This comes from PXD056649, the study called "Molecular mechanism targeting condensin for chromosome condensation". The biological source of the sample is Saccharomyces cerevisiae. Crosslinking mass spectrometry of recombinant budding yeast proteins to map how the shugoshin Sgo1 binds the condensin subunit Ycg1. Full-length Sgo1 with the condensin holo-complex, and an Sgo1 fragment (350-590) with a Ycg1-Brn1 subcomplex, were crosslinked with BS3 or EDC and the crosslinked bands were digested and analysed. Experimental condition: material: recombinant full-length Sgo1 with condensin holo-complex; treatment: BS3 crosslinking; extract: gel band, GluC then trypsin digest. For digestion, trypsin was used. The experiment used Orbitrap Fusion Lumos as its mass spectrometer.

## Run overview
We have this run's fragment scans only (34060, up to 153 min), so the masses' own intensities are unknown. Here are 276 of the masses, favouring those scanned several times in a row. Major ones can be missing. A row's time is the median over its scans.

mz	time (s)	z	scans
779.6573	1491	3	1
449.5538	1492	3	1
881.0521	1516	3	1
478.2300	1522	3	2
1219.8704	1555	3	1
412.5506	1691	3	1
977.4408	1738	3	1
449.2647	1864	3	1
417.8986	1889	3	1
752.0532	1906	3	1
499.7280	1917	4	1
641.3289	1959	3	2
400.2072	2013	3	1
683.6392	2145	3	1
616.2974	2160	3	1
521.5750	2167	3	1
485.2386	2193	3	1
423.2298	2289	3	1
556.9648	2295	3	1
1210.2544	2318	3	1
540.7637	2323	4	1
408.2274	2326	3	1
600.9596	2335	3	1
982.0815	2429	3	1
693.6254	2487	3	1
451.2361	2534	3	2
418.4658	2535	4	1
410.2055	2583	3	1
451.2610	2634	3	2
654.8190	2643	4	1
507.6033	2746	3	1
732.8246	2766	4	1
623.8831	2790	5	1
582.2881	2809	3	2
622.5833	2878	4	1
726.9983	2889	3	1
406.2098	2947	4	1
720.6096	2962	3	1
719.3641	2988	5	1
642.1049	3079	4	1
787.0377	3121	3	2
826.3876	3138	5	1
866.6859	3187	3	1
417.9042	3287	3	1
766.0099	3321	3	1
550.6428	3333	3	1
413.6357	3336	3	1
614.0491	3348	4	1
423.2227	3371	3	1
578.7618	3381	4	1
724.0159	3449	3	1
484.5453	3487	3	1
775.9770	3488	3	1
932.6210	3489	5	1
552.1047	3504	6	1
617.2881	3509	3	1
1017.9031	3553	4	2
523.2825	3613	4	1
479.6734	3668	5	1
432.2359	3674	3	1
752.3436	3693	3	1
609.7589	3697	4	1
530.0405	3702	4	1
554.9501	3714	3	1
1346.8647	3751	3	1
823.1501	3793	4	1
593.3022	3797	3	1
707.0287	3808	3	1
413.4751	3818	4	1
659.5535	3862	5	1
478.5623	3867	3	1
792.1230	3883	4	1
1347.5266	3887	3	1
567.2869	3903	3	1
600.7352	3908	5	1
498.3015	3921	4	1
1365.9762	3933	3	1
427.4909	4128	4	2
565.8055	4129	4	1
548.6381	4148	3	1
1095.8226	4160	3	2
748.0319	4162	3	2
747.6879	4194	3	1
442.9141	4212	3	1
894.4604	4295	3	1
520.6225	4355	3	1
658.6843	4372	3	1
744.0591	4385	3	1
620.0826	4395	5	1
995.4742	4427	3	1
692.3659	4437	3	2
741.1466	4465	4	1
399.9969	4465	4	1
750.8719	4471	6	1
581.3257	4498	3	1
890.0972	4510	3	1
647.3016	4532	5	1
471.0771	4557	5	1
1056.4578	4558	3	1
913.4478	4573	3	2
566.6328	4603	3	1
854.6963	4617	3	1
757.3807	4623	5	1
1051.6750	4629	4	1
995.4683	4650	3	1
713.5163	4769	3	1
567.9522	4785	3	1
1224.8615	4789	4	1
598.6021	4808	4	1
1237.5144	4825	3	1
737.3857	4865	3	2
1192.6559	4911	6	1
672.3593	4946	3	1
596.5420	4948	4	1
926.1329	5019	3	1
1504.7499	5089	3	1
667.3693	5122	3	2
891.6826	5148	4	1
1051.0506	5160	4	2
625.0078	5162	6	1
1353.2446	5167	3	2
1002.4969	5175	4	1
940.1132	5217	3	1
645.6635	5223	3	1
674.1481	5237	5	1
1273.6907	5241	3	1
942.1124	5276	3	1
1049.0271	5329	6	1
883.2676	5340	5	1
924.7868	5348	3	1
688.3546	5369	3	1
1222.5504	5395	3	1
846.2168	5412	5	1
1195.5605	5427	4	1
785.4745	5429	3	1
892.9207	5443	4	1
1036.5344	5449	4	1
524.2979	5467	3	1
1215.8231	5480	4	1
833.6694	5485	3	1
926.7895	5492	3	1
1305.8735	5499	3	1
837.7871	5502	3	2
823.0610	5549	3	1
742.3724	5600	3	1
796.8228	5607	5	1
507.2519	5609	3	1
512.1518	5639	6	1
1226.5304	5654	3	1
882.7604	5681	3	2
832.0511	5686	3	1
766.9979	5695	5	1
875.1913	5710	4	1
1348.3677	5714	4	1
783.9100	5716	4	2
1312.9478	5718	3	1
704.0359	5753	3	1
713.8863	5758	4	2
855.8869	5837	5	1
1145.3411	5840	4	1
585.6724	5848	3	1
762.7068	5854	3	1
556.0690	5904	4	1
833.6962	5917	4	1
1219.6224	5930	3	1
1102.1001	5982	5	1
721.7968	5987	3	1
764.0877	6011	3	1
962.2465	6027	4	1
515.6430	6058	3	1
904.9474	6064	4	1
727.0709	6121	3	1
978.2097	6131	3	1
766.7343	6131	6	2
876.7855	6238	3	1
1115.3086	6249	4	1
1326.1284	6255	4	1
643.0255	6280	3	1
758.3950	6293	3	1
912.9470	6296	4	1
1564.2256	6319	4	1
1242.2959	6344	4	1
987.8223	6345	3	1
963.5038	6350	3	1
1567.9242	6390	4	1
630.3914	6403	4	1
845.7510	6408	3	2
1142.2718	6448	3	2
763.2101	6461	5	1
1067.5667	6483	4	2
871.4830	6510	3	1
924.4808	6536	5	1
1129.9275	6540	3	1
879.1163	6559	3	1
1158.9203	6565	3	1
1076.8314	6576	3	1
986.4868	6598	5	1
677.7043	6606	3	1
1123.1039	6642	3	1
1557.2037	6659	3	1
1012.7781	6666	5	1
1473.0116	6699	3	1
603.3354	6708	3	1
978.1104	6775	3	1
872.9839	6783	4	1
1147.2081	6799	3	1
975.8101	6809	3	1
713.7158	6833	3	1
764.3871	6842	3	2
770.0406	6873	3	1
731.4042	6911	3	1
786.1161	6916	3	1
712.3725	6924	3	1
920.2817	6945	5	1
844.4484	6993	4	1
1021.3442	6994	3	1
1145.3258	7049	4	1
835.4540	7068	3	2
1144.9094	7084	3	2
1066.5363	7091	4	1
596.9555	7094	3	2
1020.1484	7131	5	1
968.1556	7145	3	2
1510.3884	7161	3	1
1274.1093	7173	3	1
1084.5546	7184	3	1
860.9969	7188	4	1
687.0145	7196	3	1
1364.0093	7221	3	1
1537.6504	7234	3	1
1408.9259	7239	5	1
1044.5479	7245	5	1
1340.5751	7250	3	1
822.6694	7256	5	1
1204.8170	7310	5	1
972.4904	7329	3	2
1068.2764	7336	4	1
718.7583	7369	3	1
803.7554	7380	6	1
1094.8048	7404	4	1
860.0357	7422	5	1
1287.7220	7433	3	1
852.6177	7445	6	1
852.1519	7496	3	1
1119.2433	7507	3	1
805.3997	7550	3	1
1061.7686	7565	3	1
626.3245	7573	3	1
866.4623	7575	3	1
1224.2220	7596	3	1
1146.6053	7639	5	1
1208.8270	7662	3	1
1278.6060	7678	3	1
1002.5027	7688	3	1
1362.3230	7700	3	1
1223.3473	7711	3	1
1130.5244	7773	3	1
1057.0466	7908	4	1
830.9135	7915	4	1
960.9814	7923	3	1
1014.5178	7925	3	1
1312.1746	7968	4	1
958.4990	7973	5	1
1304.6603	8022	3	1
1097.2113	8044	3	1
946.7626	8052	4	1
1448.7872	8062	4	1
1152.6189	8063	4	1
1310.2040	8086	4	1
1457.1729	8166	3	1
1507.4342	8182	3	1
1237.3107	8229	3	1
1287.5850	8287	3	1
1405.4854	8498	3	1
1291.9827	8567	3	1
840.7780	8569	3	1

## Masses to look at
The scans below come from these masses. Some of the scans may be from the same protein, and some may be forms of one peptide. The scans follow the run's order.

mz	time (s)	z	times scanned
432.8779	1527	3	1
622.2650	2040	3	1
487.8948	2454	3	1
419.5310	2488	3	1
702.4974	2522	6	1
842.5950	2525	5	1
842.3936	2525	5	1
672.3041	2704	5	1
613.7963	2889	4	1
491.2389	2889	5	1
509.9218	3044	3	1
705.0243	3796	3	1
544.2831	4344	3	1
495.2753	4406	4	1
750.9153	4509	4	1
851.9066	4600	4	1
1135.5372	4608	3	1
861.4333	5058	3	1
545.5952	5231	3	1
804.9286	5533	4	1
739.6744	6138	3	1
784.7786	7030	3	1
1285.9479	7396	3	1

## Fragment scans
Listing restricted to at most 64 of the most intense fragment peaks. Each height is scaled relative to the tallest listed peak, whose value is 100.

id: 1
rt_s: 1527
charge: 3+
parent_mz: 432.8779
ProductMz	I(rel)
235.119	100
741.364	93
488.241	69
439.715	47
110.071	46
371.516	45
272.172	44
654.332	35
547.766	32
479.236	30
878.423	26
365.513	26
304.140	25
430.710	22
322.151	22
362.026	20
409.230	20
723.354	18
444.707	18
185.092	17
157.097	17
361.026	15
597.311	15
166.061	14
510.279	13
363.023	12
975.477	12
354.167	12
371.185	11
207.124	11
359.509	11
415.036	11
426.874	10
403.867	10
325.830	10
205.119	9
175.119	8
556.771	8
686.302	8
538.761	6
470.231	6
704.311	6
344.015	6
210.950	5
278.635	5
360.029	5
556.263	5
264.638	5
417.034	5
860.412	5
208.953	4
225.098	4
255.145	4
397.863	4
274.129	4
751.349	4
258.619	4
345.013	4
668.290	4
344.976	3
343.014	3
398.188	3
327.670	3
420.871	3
Candidate peptides:
- SPHPHSGSTHPR - confident
Source protein: Iron-regulated transcriptional activator AFT1 (AFT1, P22149)
Peak identities: Imm-H at 110.071, a2 at 157.097, y1 at 175.119, b2 at 185.092, y3^2 at 205.119, int(PH-28) at 207.124, int(HS) at 225.098, int(PH) at 235.119, y2-17 at 255.145, y2 at 272.172, b5^2 at 278.635, b3-18 at 304.140, b3 at 322.151, y9^3 at 325.830, y6^2 at 327.670, y7^2 at 371.185, y10^3 at 371.516, y11^3 at 403.867, y3 at 409.230, parent-18^3 at 426.874, y8-18^2 at 430.710, y8^2 at 439.715, y9-18^2 at 479.236, y9^2 at 488.241, y4 at 510.279, y10-18^2 at 547.766, b5 at 556.263, y10^2 at 556.771, y5 at 597.311, y6 at 654.332, y7-18 at 723.354, y7 at 741.364, y8-18 at 860.412, y8 at 878.423, y9 at 975.477

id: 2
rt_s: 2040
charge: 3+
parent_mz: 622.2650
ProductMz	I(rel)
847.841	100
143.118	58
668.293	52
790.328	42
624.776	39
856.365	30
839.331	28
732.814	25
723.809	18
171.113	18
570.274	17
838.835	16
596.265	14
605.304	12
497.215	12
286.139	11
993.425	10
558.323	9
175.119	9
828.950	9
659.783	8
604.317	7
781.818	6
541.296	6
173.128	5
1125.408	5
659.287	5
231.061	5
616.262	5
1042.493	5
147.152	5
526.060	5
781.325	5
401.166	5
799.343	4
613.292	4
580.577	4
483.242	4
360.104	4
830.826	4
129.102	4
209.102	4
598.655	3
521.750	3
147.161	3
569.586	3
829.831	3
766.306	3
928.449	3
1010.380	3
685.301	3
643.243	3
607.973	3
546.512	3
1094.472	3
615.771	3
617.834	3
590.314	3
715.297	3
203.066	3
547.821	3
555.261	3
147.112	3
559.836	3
Candidate peptides:
- GLDDESGPTHGNDSGNHR - confident
Source protein: ARS-binding factor 1 (ABF1, P14164)
Peak identities: a2 at 143.118, b2 at 171.113, y1 at 175.119, int(DS) at 203.066, int(DD) at 231.061, b3 at 286.139, int(DDE) at 360.104, b4 at 401.166, y4 at 483.242, y9^2 at 497.215, y5 at 570.274, y11^2 at 596.265, y12-18^2 at 615.771, parent-18^3 at 616.262, y12^2 at 624.776, y13-18^2 at 659.287, y13-17^2 at 659.783, y13^2 at 668.293, y6 at 685.301, y14-18^2 at 723.809, y14^2 at 732.814, y15-17^2 at 781.818, y15^2 at 790.328, y7 at 799.343, y16-18^2 at 838.835, y8-17 at 839.331, y16^2 at 847.841, y8 at 856.365, y9 at 993.425, y10 at 1094.472

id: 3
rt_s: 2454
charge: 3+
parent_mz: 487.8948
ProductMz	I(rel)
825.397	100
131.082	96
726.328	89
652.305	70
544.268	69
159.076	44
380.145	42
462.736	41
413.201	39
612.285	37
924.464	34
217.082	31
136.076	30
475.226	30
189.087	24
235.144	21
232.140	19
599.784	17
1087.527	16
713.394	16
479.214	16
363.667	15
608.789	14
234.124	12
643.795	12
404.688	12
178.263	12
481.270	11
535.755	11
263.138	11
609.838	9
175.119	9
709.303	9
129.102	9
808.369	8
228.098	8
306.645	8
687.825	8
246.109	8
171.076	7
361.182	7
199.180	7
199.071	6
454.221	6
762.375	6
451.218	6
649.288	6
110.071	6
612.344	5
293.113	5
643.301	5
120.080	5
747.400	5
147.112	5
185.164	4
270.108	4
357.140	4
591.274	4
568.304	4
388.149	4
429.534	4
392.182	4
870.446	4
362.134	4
Candidate peptides:
- SASEYVVNHNEGR - confident
Source protein: Iron-regulated transcriptional activator AFT1 (AFT1, P22149)
Peak identities: Imm-H at 110.071, a2 at 131.082, Imm-Y at 136.076, b2 at 159.076, y1 at 175.119, int(SE-28) at 189.087, int(SE-18) at 199.071, int(SE) at 217.082, b3-18 at 228.098, y2 at 232.140, int(YV-28) at 235.144, b3 at 246.109, int(YV) at 263.138, int(EY) at 293.113, y5^2 at 306.645, b4-18 at 357.140, y3 at 361.182, int(SEY-18) at 362.134, y6^2 at 363.667, int(SEY) at 380.145, int(EYV) at 392.182, y7-17^2 at 404.688, y7^2 at 413.201, y8-17^2 at 454.221, y8^2 at 462.736, y4 at 475.226, int(SEYV) at 479.214, y9-17^2 at 535.755, y9^2 at 544.268, y10-18^2 at 599.784, y10^2 at 608.789, y5 at 612.285, y11-18^2 at 643.301, y11-17^2 at 643.795, y11^2 at 652.305, y12^2 at 687.825, y6-17 at 709.303, y6 at 726.328, y7-17 at 808.369, y7 at 825.397, y8 at 924.464, y9 at 1087.527

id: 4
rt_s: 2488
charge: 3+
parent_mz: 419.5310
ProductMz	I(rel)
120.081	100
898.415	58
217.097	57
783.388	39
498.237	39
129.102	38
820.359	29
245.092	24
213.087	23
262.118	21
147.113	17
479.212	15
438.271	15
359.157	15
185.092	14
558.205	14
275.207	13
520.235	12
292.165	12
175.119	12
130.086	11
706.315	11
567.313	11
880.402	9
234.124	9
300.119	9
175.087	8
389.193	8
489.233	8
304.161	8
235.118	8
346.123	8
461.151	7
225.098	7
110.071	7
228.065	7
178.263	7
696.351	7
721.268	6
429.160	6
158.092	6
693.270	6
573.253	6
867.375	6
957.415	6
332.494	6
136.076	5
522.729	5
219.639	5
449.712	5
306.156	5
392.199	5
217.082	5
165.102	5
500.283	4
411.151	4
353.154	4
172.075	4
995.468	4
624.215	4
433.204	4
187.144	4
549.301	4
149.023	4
Candidate peptides:
- FNPDSEEYKK - confident
Source protein: Iron-regulated transcriptional activator AFT1 (AFT1, P22149)
Peak identities: Imm-F at 120.081, y1-18 at 129.102, y1-17 at 130.086, Imm-Y at 136.076, y1 at 147.113, int(PD-28) at 185.092, int(PD) at 213.087, int(SE) at 217.082, y3^2 at 219.639, a2 at 234.124, b2-17 at 245.092, b2 at 262.118, y2 at 275.207, int(YK) at 292.165, int(PDS) at 300.119, y8^3 at 332.494, int(SEE) at 346.123, y6^2 at 392.199, int(PDSE) at 429.160, y3 at 438.271, y7^2 at 449.712, int(DSEE) at 461.151, y8-18^2 at 489.233, y8^2 at 498.237, y4-18 at 549.301, int(PDSEE) at 558.205, y4 at 567.313, y5 at 696.351, int(PDSEEY) at 721.268, y6 at 783.388, y7-18 at 880.402, y7 at 898.415, y8 at 995.468

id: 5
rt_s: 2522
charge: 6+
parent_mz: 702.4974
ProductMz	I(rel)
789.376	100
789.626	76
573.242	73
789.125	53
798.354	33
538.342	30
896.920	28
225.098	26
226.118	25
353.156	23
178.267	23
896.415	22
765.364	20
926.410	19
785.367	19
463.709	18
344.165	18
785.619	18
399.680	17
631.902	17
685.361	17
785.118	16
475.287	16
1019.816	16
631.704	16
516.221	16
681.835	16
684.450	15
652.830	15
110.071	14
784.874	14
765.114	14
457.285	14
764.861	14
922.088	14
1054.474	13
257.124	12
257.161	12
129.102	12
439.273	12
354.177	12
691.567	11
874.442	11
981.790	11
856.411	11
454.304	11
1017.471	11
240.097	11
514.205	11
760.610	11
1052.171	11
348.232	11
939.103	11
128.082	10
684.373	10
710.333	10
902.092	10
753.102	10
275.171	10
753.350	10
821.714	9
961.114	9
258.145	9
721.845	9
Candidate peptides:
- SHQYGPQQQPPQQLQYHQNQPHDGHNHEQHQTVQK at M+3 - probable
Source protein: Iron-regulated transcriptional activator AFT1 (AFT1, P22149)
Peak identities: Imm-H at 110.071, y1-18 at 129.102, b2 at 225.098, y2-18 at 257.161, y2-17 at 258.145, y2 at 275.171, b3 at 353.156, int(PQQ) at 354.177, b7^2 at 399.680, b8^2 at 463.709, y4 at 475.287, b4 at 516.221, b5 at 573.242, y12^2 at 721.845, b7 at 798.354, y15^2 at 896.415, y15^2 iso1 at 896.920, b8 at 926.410, y17^2 at 1017.471, b9 at 1054.474

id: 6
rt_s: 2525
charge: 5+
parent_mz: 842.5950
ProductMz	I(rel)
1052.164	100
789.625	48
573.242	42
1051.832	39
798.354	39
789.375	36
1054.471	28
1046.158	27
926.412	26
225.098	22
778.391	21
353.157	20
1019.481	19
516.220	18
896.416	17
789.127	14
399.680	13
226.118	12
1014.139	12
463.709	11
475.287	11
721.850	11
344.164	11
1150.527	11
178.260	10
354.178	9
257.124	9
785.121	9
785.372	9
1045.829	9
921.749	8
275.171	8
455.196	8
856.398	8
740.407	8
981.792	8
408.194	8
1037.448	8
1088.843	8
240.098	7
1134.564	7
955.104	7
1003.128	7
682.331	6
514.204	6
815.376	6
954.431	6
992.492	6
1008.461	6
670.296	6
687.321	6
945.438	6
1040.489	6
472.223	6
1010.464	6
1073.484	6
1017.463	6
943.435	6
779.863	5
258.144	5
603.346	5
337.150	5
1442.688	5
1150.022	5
Candidate peptides:
- SHQYGPQQQPPQQLQYHQNQPHDGHNHEQHQTVQK at M+2 - confident
Source protein: Iron-regulated transcriptional activator AFT1 (AFT1, P22149)
Peak identities: b2 at 225.098, int(PQ) at 226.118, int(QQ) at 257.124, y2-17 at 258.144, y2 at 275.171, b3 at 353.157, int(PQQ) at 354.178, b7^2 at 399.680, b8-17^2 at 455.196, b8^2 at 463.709, y4 at 475.287, b4 at 516.220, b5 at 573.242, y5 at 603.346, b6 at 670.296, y12^2 at 721.850, y6 at 740.407, b7 at 798.354, y15^2 at 896.416, b8 at 926.412, y17-18^2 at 1008.461, y17^2 at 1017.463, y25^3 at 1019.481, b9-17 at 1037.448, y26^3 at 1051.832, y26^3 iso1 at 1052.164, b9 at 1054.471, y9 at 1134.564, y19^2 at 1150.022, y19^2 iso1 at 1150.527, y12 at 1442.688

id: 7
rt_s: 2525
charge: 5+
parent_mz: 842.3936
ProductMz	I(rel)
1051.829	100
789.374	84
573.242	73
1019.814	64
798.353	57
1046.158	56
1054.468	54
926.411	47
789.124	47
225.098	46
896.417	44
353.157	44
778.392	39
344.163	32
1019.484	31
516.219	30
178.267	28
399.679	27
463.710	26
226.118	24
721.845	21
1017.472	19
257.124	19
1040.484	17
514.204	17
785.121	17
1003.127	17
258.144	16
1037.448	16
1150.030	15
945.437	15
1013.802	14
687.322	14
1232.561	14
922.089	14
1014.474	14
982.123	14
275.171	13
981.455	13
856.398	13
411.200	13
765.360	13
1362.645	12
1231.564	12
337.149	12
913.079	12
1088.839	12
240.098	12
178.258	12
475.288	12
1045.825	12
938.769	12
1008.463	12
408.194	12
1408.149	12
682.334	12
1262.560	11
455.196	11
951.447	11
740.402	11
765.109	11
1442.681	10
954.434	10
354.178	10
Candidate peptides:
- SHQYGPQQQPPQQLQYHQNQPHDGHNHEQHQTVQK at M+1 - probable
Source protein: Iron-regulated transcriptional activator AFT1 (AFT1, P22149)
Peak identities: b2 at 225.098, int(PQ) at 226.118, int(QQ) at 257.124, y2-17 at 258.144, y2 at 275.171, b3 at 353.157, int(PQQ) at 354.178, b7^2 at 399.679, int(GPQQ) at 411.200, b8-17^2 at 455.196, b8^2 at 463.710, y4 at 475.288, b4 at 516.219, b5 at 573.242, y12^2 at 721.845, y6 at 740.402, b7 at 798.353, y15^2 at 896.417, b8 at 926.411, y16-18^2 at 951.447, y17-18^2 at 1008.463, b17-18^2 at 1014.474, y17^2 at 1017.472, y25^3 at 1019.484, y25^3 iso1 at 1019.814, b9-17 at 1037.448, y26^3 at 1051.829, b9 at 1054.468, y19^2 at 1150.030, y20^2 at 1231.564, y12 at 1442.681

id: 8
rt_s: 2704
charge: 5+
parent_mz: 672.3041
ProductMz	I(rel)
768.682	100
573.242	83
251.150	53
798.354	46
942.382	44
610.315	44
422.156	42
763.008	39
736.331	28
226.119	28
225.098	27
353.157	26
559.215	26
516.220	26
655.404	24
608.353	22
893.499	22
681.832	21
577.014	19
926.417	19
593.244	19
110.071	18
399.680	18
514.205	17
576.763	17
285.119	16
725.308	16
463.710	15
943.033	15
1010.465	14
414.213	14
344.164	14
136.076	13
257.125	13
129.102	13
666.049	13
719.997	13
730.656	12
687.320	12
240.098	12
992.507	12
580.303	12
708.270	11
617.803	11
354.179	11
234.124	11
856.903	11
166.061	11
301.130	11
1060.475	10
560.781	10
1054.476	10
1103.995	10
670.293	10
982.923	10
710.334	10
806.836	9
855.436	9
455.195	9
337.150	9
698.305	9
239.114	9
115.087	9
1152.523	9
Candidate peptides:
- SHQYGPQQQPPQQLQYHQNQPHDGHNHE - confident
Source protein: Iron-regulated transcriptional activator AFT1 (AFT1, P22149)
Peak identities: Imm-H at 110.071, Imm-Y at 136.076, b2 at 225.098, int(PQ) at 226.119, int(QQ) at 257.125, y2 at 285.119, int(YH) at 301.130, b3 at 353.157, int(PQQ) at 354.179, b7^2 at 399.680, b8-17^2 at 455.195, b8^2 at 463.710, b4 at 516.220, b5 at 573.242, y5 at 593.244, b6 at 670.293, y6 at 708.270, y12^2 at 725.308, y18^3 at 736.331, y19^3 at 768.682, b7 at 798.354, y13^2 at 806.836, b8 at 926.417, y8 at 942.382, y16-17^2 at 982.923, b9 at 1054.476, y18^2 at 1103.995, y19^2 at 1152.523

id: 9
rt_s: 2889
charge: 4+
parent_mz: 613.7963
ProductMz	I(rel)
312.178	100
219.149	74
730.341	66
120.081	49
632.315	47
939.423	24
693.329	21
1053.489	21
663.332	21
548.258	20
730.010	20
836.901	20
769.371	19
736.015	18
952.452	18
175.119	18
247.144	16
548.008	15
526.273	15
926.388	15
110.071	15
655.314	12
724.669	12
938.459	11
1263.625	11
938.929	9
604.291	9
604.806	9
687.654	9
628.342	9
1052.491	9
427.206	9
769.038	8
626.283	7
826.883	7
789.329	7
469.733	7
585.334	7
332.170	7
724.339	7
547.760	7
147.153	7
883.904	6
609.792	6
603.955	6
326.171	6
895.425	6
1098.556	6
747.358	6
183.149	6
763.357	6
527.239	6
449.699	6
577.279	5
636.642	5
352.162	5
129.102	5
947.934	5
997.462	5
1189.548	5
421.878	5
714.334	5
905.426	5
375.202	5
Candidate peptides:
- FVQNGPHGSQHPIDFQHVDHR - confident
Source protein: Iron-regulated transcriptional activator AFT1 (AFT1, P22149)
Peak identities: Imm-H at 110.071, Imm-F at 120.081, y1 at 175.119, a2 at 219.149, b2 at 247.144, y2 at 312.178, int(PID) at 326.171, y5^2 at 332.170, int(HVD) at 352.162, b3 at 375.202, y10^3 at 421.878, y3 at 427.206, y7^2 at 469.733, y4 at 526.273, y15^3 at 603.955, y15^3 iso1 at 604.291, y10^2 at 632.315, y17^3 at 655.314, y5 at 663.332, y18^3 at 693.329, b19^3 at 714.334, y19^3 at 736.015, b7-17 at 763.357, y20^3 at 769.038, y20^3 iso1 at 769.371, y14^2 at 836.901, b16^2 at 895.425, y15^2 at 905.426, y7 at 938.459, b10 at 1052.491, y8 at 1053.489, b11 at 1189.548, y10 at 1263.625

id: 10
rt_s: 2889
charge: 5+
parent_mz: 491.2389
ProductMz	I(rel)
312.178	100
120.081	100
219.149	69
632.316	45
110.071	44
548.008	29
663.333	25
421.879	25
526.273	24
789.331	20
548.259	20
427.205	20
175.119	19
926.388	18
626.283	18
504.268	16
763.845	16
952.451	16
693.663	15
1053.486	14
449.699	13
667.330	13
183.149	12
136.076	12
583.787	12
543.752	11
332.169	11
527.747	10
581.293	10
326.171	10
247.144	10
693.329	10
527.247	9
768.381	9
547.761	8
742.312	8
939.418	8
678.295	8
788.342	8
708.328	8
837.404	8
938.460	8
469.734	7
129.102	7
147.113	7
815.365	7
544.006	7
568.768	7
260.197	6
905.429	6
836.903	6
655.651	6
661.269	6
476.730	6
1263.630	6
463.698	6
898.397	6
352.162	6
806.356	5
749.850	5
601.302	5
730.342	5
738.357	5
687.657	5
The same neutral mass as scan 9, in a different charge state and at about the same time. Shared peaks include scan 9's y7^2, y8, y10, y10^2, y10^3, y14^2, y15^2 and y18^3.
Candidate peptides:
- FVQNGPHGSQHPIDFQHVDHR - confident
Source protein: Iron-regulated transcriptional activator AFT1 (AFT1, P22149)
Peak identities: Imm-H at 110.071, Imm-F at 120.081, y1 at 175.119, a2 at 219.149, b2 at 247.144, y2 at 312.178, int(PID) at 326.171, y5^2 at 332.169, int(HVD) at 352.162, y10^3 at 421.879, y3 at 427.205, y7^2 at 469.734, y4 at 526.273, y8^2 at 527.247, y8^2 iso1 at 527.747, y9^2 at 583.787, int(PIDFQ) at 601.302, y10^2 at 632.316, y5 at 663.333, y18^3 at 693.329, y18^3 iso1 at 693.663, int(PIDFQH) at 738.357, y14^2 at 836.903, b8 at 837.404, y15^2 at 905.429, y7 at 938.460, y8 at 1053.486, y10 at 1263.630

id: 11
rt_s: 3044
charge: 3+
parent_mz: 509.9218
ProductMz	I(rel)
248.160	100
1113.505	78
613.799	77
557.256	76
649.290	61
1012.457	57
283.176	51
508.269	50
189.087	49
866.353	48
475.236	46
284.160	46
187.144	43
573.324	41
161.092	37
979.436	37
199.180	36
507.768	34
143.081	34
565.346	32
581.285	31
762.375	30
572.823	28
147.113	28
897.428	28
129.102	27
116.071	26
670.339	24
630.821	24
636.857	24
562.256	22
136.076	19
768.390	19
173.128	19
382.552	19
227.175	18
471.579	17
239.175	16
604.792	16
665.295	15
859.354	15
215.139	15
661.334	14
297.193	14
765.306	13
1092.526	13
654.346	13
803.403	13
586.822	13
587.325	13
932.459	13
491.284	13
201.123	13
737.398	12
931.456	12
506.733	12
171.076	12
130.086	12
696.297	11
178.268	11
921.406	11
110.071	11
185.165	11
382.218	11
Candidate peptides:
- STILTDENYKDTK - confident
Source protein: Sorting nexin-41 (SNX41, Q04053)
Peak identities: y2-17^2 at 116.071, y1-18 at 129.102, y1-17 at 130.086, Imm-Y at 136.076, y1 at 147.113, a2 at 161.092, b2-18 at 171.076, int(TI-28) at 187.144, b2 at 189.087, int(IL-28) at 199.180, int(TI) at 215.139, int(IL) at 227.175, y2 at 248.160, b3-18 at 284.160, y4 at 491.284, y8^2 at 506.733, y9^2 at 557.256, y10-18^2 at 604.792, y10^2 at 613.799, y5 at 654.346, y11-18^2 at 661.334, y11^2 at 670.339, y6 at 768.390, y7 at 897.428, y8 at 1012.457, y9 at 1113.505

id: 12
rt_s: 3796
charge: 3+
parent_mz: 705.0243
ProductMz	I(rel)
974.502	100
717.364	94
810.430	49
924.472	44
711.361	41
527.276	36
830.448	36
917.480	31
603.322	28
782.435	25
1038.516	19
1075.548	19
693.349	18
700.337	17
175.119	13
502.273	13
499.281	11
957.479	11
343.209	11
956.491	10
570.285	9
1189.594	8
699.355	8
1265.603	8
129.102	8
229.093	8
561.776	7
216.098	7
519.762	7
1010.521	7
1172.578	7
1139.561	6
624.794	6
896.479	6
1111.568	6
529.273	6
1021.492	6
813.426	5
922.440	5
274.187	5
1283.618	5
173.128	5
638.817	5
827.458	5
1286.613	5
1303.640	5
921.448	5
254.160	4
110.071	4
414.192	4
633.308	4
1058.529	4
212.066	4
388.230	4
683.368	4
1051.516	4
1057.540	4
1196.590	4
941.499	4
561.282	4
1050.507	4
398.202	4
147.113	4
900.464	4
Candidate peptides:
- RPC[Carbamidomethyl]LPSVNNTGSINTNNVR - confident
Source protein: Iron-regulated transcriptional activator AFT1 (AFT1, P22149)
Peak identities: y1 at 175.119, int(NT) at 216.098, int(NN) at 229.093, b2 at 254.160, y2 at 274.187, y3 at 388.230, int(PSVN) at 398.202, b3 at 414.192, a4 at 499.281, y4 at 502.273, b9^2 at 519.762, b4 at 527.276, y10-18^2 at 529.273, b10-18^2 at 561.282, b10-17^2 at 561.776, b10^2 at 570.285, y5 at 603.322, b12-18^2 at 633.308, a6 at 683.368, b6-18 at 693.349, parent-17^3 at 699.355, y6-17 at 700.337, b6 at 711.361, y6 at 717.364, a7 at 782.435, b7 at 810.430, y7-17 at 813.426, y7 at 830.448, a8 at 896.479, y8 at 917.480, y17-18^2 at 921.448, b8 at 924.472, y9-18 at 956.491, y9-17 at 957.479, y9 at 974.502, a9 at 1010.521, b9-17 at 1021.492, b9 at 1038.516, y10-18 at 1057.540, y10-17 at 1058.529, y10 at 1075.548, a10 at 1111.568, b10 at 1139.561, y11 at 1189.594, b11 at 1196.590, b12-18 at 1265.603, b12 at 1283.618, y12-17 at 1286.613, y12 at 1303.640

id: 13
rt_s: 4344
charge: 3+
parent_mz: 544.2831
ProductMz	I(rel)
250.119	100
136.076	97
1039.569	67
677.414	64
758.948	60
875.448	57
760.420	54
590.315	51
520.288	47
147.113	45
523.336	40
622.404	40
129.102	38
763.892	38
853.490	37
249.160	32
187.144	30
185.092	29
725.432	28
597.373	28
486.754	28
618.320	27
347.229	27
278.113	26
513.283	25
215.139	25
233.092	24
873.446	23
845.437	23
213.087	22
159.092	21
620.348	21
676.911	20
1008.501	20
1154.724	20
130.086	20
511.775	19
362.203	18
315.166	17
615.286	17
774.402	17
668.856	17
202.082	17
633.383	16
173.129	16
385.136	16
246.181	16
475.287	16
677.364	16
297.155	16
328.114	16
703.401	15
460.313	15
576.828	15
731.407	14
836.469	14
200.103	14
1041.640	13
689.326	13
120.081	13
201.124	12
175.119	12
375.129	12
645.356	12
Candidate peptides:
- NYNSIWQQHITVK - confident
Source protein: Sorting nexin-41 (SNX41, Q04053)
Peak identities: y1-18 at 129.102, y1-17 at 130.086, Imm-Y at 136.076, y1 at 147.113, Imm-W at 159.092, y2 at 246.181, a2 at 250.119, b2 at 278.113, int(NSI-18) at 297.155, int(NSI) at 315.166, y3 at 347.229, b3-17 at 375.129, y4 at 460.313, y8-17^2 at 511.775, y8^2 at 520.288, y9^2 at 576.828, y5 at 597.373, y10^2 at 620.348, y11-17^2 at 668.856, y11^2 at 677.364, y6 at 725.432, y7-17 at 836.469, y7 at 853.490, y8 at 1039.569

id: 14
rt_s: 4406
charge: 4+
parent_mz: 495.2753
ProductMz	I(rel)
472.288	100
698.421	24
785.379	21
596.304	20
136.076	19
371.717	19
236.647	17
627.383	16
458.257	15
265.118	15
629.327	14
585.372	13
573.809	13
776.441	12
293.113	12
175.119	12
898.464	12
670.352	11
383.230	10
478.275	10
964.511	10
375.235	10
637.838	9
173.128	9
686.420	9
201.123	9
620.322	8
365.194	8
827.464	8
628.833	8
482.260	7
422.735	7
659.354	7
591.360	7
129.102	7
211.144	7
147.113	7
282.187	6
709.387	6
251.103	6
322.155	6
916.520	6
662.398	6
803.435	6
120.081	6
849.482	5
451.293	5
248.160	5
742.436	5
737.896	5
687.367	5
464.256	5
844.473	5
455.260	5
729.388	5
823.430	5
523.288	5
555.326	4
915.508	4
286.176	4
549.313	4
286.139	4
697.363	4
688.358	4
Candidate peptides:
- LMGGKAYNKVETTPISIR - possible
- LMGGKAYNKVETTIPSIR - possible
The peaks leave doubt about the order of one residue pair.
Source protein: Proteasome-interacting protein CIC1 (CIC1, P38779), if the peptide is right
Peak identities under the best match: Imm-Y at 136.076, y1 at 175.119, y3 at 375.235, b9^2 at 482.260, y5 at 585.372, b12-18^2 at 637.838, y6 at 686.420, b13-18^2 at 688.358, b13^2 at 697.363, y13-17^2 at 737.896, y8 at 916.520

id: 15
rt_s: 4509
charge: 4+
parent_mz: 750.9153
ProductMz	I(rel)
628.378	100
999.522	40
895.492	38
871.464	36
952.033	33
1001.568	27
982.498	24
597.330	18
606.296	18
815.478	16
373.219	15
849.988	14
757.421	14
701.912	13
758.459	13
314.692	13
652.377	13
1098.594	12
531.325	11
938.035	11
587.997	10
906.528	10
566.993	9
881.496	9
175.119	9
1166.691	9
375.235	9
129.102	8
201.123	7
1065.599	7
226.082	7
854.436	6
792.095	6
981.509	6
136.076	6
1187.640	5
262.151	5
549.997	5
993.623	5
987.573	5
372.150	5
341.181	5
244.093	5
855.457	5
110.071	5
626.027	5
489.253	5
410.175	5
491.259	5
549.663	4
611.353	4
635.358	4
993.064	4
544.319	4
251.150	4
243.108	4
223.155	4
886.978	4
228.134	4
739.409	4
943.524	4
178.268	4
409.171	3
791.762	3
Candidate peptides: no peptide assigned

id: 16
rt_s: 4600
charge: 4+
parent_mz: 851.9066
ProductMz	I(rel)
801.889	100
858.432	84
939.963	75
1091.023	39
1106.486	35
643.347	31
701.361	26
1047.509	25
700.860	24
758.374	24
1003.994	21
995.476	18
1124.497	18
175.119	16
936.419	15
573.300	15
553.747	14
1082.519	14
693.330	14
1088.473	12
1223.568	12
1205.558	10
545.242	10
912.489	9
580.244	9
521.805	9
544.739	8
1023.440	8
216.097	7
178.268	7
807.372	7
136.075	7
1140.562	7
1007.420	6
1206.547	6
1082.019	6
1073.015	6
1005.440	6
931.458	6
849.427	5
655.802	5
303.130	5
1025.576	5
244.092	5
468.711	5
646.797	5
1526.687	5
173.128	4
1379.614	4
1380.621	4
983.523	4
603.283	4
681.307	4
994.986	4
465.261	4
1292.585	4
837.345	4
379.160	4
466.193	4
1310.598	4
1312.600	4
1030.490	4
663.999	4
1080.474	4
Candidate peptides:
- VNNDHINESTVSSQYLSDDNELSLRPATER at M+1 - probable
Source protein: Transposon Ty2-DR1 Gag polyprotein (TY2A-DR1, Q12392) (or a close relative)
Peak identities: Imm-Y at 136.075, y1 at 175.119, int(SQ) at 216.097, int(NE) at 244.092, int(SSQ) at 303.130, int(SQY) at 379.160, y8^2 at 465.261, int(SSQY) at 466.193, b8^2 at 468.711, y9^2 at 521.805, b10-18^2 at 553.747, y5 at 573.300, b5 at 580.244, b11-18^2 at 603.283, y11^2 at 643.347, b12-18^2 at 646.797, b12^2 at 655.802, b6 at 693.330, y12^2 at 700.860, y12^2 iso1 at 701.361, y13^2 at 758.374, y14^2 at 801.889, b7 at 807.372, y15-18^2 at 849.427, y15^2 at 858.432, y8-17 at 912.489, y16-17^2 at 931.458, b8 at 936.419, y16^2 at 939.963, y17-18^2 at 994.986, y17-17^2 at 995.476, y17^2 at 1003.994, b9-18 at 1005.440, b9 at 1023.440, y9-17 at 1025.576, y18^2 at 1047.509, y19-18^2 at 1082.019, y19-17^2 at 1082.519, y19^2 at 1091.023, b10-18 at 1106.486, b10 at 1124.497, y20^2 at 1140.562, b11-18 at 1205.558, b11-17 at 1206.547, b11 at 1223.568, b12-18 at 1292.585, b12 at 1310.598, b13-18 at 1379.614, b13-18 iso1 at 1380.621

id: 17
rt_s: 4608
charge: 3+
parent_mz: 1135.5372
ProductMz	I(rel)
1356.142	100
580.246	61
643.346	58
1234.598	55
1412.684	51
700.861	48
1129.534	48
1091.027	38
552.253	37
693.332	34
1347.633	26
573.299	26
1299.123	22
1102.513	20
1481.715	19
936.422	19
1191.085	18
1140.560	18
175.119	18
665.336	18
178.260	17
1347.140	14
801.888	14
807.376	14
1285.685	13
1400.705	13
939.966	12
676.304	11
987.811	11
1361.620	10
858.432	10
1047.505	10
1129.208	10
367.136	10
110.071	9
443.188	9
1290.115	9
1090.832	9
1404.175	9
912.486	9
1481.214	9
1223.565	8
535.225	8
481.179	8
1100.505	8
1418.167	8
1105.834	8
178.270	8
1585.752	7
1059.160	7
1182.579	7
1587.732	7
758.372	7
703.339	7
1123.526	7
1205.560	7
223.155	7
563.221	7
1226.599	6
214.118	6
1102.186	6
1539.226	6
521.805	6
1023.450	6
Candidate peptides:
- VNNDHINESTVSSQYLSDDNELSLRPATER at M+1 - probable
Source protein: Transposon Ty2-DR1 Gag polyprotein (TY2A-DR1, Q12392) (or a close relative)
Peak identities: Imm-H at 110.071, y1 at 175.119, b2 at 214.118, int(NDH) at 367.136, b4 at 443.188, int(NNDH) at 481.179, y9^2 at 521.805, a5 at 552.253, b5-17 at 563.221, y5 at 573.299, b5 at 580.246, y11^2 at 643.346, a6 at 665.336, b6-17 at 676.304, b6 at 693.332, y12^2 at 700.861, y13^2 at 758.372, y14^2 at 801.888, b7 at 807.376, y15^2 at 858.432, y8-17 at 912.486, b8 at 936.422, y16^2 at 939.966, b9 at 1023.450, y18^2 at 1047.505, y19^2 at 1091.027, y29^3 at 1102.186, y29^3 iso1 at 1102.513, parent-18^3 at 1129.208, parent-17^3 at 1129.534, y20^2 at 1140.560, y21-17^2 at 1182.579, y21^2 at 1191.085, b11-18 at 1205.560, b11 at 1223.565, y22^2 at 1234.598, y11 at 1285.685, y23-18^2 at 1290.115, y23^2 at 1299.123, y24-18^2 at 1347.140, y24-17^2 at 1347.633, y24^2 at 1356.142, y12 at 1400.705, y25-17^2 at 1404.175, y25^2 at 1412.684, y26^2 at 1481.214, y26^2 iso1 at 1481.715, y14-17 at 1585.752

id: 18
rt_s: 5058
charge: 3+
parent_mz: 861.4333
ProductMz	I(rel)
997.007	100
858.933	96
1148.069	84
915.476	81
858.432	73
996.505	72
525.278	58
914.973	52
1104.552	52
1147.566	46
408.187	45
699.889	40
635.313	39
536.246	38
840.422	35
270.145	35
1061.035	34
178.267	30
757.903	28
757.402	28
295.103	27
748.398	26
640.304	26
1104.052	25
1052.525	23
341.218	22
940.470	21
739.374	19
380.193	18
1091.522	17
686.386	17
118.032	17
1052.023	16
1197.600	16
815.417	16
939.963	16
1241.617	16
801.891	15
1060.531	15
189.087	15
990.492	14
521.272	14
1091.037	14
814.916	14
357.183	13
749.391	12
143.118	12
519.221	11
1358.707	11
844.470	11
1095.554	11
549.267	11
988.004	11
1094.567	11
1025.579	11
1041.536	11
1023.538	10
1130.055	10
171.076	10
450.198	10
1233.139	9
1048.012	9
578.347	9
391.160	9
Candidate peptides:
- STVSSQYLSDDDELSLRPATERI - probable
Source protein: Transposon Ty2-GR1 Gag polyprotein (TY2A-GR1, P0C2J2)
Peak identities: b2-18 at 171.076, b2 at 189.087, b3-18 at 270.145, b4-18 at 357.183, y10^2 at 578.347, y6 at 686.386, y13-17^2 at 749.391, y13^2 at 757.903, y14^2 at 815.417, y15^2 at 858.933, y16^2 at 915.476, b17-18^2 at 939.963, b17-18^2 iso1 at 940.470, y17-18^2 at 988.004, y17^2 at 997.007, y9-17 at 1025.579, y18-18^2 at 1052.023, y18-17^2 at 1052.525, y18^2 at 1061.035, y19-18^2 at 1095.554, y19^2 at 1104.552, y20^2 at 1148.069, y21^2 at 1197.600

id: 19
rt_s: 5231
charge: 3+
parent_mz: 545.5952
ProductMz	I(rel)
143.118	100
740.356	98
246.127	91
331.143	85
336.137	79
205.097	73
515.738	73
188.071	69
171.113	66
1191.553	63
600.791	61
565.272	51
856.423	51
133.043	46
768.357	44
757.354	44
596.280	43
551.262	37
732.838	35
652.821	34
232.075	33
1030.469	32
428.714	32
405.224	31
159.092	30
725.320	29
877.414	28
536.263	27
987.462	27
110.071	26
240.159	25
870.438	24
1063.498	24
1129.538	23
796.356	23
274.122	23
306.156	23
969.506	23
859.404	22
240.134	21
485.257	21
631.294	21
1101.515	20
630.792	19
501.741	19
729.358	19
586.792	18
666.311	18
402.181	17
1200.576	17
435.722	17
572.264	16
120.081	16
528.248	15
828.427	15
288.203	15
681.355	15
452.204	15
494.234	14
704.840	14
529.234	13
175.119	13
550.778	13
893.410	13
Candidate peptides:
- VAC[Carbamidomethyl]IGAWHPAHVMW - confident
Source protein: Large ribosomal subunit protein uL3 (RPL3, P14126)
Peak identities: Imm-H at 110.071, Imm-C(cam) at 133.043, a2 at 143.118, Imm-W at 159.092, b2 at 171.113, y1 at 205.097, int(AC[Carbamidomethyl]) at 232.075, int(C[Carbamidomethyl]I-28) at 246.127, int(C[Carbamidomethyl]I) at 274.122, int(HPA) at 306.156, b3 at 331.143, y2 at 336.137, int(AC[Carbamidomethyl]IG) at 402.181, int(PAHV) at 405.224, int(GAWH) at 452.204, int(PAHVM) at 536.263, y4 at 572.264, y10^2 at 596.280, b11^2 at 600.791, y11^2 at 652.821, y12^2 at 732.838, y6 at 740.356, y13^2 at 768.357, y7 at 877.414, y10 at 1191.553, b11 at 1200.576

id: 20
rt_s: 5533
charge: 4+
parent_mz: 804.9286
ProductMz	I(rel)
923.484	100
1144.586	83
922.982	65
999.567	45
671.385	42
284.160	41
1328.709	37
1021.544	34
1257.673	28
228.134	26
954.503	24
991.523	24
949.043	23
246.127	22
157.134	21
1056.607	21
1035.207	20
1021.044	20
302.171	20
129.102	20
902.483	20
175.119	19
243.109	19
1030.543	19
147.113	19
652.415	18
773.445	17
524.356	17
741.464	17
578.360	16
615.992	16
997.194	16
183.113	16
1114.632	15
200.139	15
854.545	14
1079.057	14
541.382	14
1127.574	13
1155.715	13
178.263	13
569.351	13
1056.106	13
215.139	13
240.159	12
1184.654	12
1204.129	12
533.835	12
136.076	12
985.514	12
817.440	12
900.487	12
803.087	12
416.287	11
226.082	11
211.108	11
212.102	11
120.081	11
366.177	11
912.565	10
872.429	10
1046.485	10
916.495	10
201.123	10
Candidate peptides:
- LNQNNLIHLDPVPNFEDKSDIKPWLQK at M+1 - probable
Source protein: Iron-regulated transcriptional activator AFT1 (AFT1, P22149)
Peak identities: Imm-F at 120.081, y1-18 at 129.102, y1 at 147.113, a2 at 200.139, b2-17 at 211.108, b2 at 228.134, y5 at 671.385, y13^2 at 817.440, y7 at 912.565, y15^2 at 922.982, y15^2 iso1 at 923.484, y17^2 at 1021.044, y17^2 iso1 at 1021.544, y9 at 1114.632

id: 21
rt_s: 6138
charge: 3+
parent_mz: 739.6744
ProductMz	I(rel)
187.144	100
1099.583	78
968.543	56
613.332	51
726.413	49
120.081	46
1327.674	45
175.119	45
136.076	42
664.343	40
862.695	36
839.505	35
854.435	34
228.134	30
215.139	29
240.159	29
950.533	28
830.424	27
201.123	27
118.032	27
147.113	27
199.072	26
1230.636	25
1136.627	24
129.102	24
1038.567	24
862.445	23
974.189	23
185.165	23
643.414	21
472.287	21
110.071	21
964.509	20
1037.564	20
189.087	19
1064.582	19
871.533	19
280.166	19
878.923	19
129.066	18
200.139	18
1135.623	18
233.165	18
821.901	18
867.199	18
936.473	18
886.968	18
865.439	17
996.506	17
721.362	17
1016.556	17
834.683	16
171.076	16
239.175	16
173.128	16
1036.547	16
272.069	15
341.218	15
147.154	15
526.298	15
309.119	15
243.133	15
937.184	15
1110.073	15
Candidate peptides:
- ESENNSNNPMMEIISHIEK at M+1 - confident
Source protein: Sorting nexin-41 (SNX41, Q04053)
Peak identities: Imm-H at 110.071, y1-18 at 129.102, y1 at 147.113, a2 at 189.087, b2-18 at 199.072, y4 at 526.298, y5 at 613.332, y11^2 at 664.343, y12^2 at 721.362, y6 at 726.413, y14^2 at 821.901, y7 at 839.505, y15^2 at 878.923, y8-18 at 950.533, y8 at 968.543, y9 at 1099.583, y10 at 1230.636, y11 at 1327.674

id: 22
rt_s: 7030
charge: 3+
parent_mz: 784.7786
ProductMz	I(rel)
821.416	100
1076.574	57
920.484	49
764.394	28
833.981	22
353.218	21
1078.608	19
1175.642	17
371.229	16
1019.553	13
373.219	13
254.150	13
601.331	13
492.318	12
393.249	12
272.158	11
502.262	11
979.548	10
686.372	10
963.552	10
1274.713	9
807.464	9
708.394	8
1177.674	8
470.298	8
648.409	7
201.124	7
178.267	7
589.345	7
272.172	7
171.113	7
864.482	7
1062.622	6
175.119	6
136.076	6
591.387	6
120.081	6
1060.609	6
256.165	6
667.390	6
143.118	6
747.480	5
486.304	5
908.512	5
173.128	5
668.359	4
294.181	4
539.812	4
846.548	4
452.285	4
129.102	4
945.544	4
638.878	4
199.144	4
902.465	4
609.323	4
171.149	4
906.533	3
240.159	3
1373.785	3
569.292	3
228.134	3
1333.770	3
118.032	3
Candidate peptides:
- AVTVVDTPPVVVVGVVGYVETPR - confident
Source protein: Large ribosomal subunit protein uL3 (RPL3, P14126)
Peak identities: Imm-Y at 136.076, a2 at 143.118, b2 at 171.113, int(VV-28) at 171.149, int(VT-28) at 173.128, y1 at 175.119, int(VV) at 199.144, int(VT) at 201.124, b3-18 at 254.150, int(VVG) at 256.165, b3 at 272.158, y2 at 272.172, int(PPV) at 294.181, b4-18 at 353.218, b4 at 371.229, y3 at 373.219, int(PPVV) at 393.249, b5-18 at 452.285, b5 at 470.298, int(PPVVV) at 492.318, y4 at 502.262, int(PPVVVV) at 591.387, y5 at 601.331, b7-18 at 668.359, b7 at 686.372, y6 at 764.394, y7 at 821.416, y16^2 at 833.981, y8-18 at 902.465, y8 at 920.484, b10 at 979.548, y9 at 1019.553, b11-18 at 1060.609, y10 at 1076.574, b11 at 1078.608, y11 at 1175.642, b12 at 1177.674, y12 at 1274.713, b14 at 1333.770, y13 at 1373.785

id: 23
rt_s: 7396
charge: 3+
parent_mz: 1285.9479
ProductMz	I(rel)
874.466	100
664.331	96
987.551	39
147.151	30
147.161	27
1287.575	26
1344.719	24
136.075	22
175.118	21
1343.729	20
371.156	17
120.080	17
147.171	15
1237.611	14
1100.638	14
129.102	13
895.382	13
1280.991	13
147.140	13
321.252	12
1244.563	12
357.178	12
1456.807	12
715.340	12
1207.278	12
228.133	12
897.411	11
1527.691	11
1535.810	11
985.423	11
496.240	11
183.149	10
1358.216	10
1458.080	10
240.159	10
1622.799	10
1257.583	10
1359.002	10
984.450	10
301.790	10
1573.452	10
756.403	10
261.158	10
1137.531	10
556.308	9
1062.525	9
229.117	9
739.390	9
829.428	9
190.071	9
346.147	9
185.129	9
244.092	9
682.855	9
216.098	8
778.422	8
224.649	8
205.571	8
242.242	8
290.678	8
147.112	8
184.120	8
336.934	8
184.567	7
Candidate peptides:
- TGTPTSSQHSSTAFSGYIDDPFN[Deamidated]LNEILPLPASDFK - possible
- TGTPTSSQHSSTAFSGYIDDPFNLNEILPLPASDFK at M+1 - unlikely
A deamidated peptide is hard to tell from a heavier isotope of the unmodified one.
Source protein: Iron-regulated transcriptional activator AFT1 (AFT1, P22149)
Peak identities under the best match: Imm-F at 120.080, y1-18 at 129.102, Imm-Y at 136.075, y1 at 147.112, b4 at 357.178, int(PASD) at 371.156, y4 at 496.240, y6 at 664.331, y8 at 874.466, b9 at 897.411, b10 at 984.450, y9 at 987.551, y10 at 1100.638, y12 at 1343.729, y13 at 1456.807

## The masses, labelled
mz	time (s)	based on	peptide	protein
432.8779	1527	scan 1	SPHPHSGSTHPR	AFT1
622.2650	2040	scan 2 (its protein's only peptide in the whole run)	GLDDESGPTHGNDSGNHR	ABF1 (rests on one peptide)
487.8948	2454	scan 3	SASEYVVNHNEGR	AFT1
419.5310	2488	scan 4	FNPDSEEYKK	AFT1
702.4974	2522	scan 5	SHQYGPQQQPPQQLQYHQNQPHDGHNHEQHQTVQK at M+3	AFT1
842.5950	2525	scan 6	SHQYGPQQQPPQQLQYHQNQPHDGHNHEQHQTVQK at M+2	AFT1
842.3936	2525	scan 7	SHQYGPQQQPPQQLQYHQNQPHDGHNHEQHQTVQK at M+1	AFT1
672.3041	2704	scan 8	SHQYGPQQQPPQQLQYHQNQPHDGHNHE	AFT1
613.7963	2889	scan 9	FVQNGPHGSQHPIDFQHVDHR	AFT1
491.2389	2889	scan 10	FVQNGPHGSQHPIDFQHVDHR	AFT1
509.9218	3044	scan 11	STILTDENYKDTK	SNX41
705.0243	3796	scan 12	RPC[Carbamidomethyl]LPSVNNTGSINTNNVR	AFT1
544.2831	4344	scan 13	NYNSIWQQHITVK	SNX41
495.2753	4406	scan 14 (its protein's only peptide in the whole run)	LMGGKAYNKVETTPISIR (uncertain)	CIC1, if the peptide is right (rests on one peptide)
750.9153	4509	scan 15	unknown	-
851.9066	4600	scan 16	VNNDHINESTVSSQYLSDDNELSLRPATER at M+1	TY2A-DR1 (or a close relative)
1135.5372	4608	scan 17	VNNDHINESTVSSQYLSDDNELSLRPATER at M+1	TY2A-DR1 (or a close relative)
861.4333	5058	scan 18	STVSSQYLSDDDELSLRPATERI	TY2A-GR1
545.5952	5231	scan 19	VAC[Carbamidomethyl]IGAWHPAHVMW	RPL3
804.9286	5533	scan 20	LNQNNLIHLDPVPNFEDKSDIKPWLQK at M+1	AFT1
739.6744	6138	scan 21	ESENNSNNPMMEIISHIEK at M+1	SNX41
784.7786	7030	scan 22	AVTVVDTPPVVVVGVVGYVETPR	RPL3
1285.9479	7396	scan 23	TGTPTSSQHSSTAFSGYIDDPFN[Deamidated]LNEILPLPASDFK (uncertain)	AFT1

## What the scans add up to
- Scans 1, 3, 4, 5, 6, 7, 8, 9, 10, 12, 20 and 23: 9 peptides of Iron-regulated transcriptional activator AFT1 (AFT1, P22149). These scans cover residues 32-44, 94-120, 245-254, 334-352, 383-418, 437-448, 589-609 and 620-654 of its 690 residues.
- Scans 11, 13 and 21: 3 peptides of Sorting nexin-41 (SNX41, Q04053). These scans cover residues 279-291, 369-387 and 472-484 of its 625 residues.
- Scans 19 and 22: 2 peptides of Large ribosomal subunit protein uL3 (RPL3, P14126). These scans cover residues 75-97 and 249-262 of its 387 residues.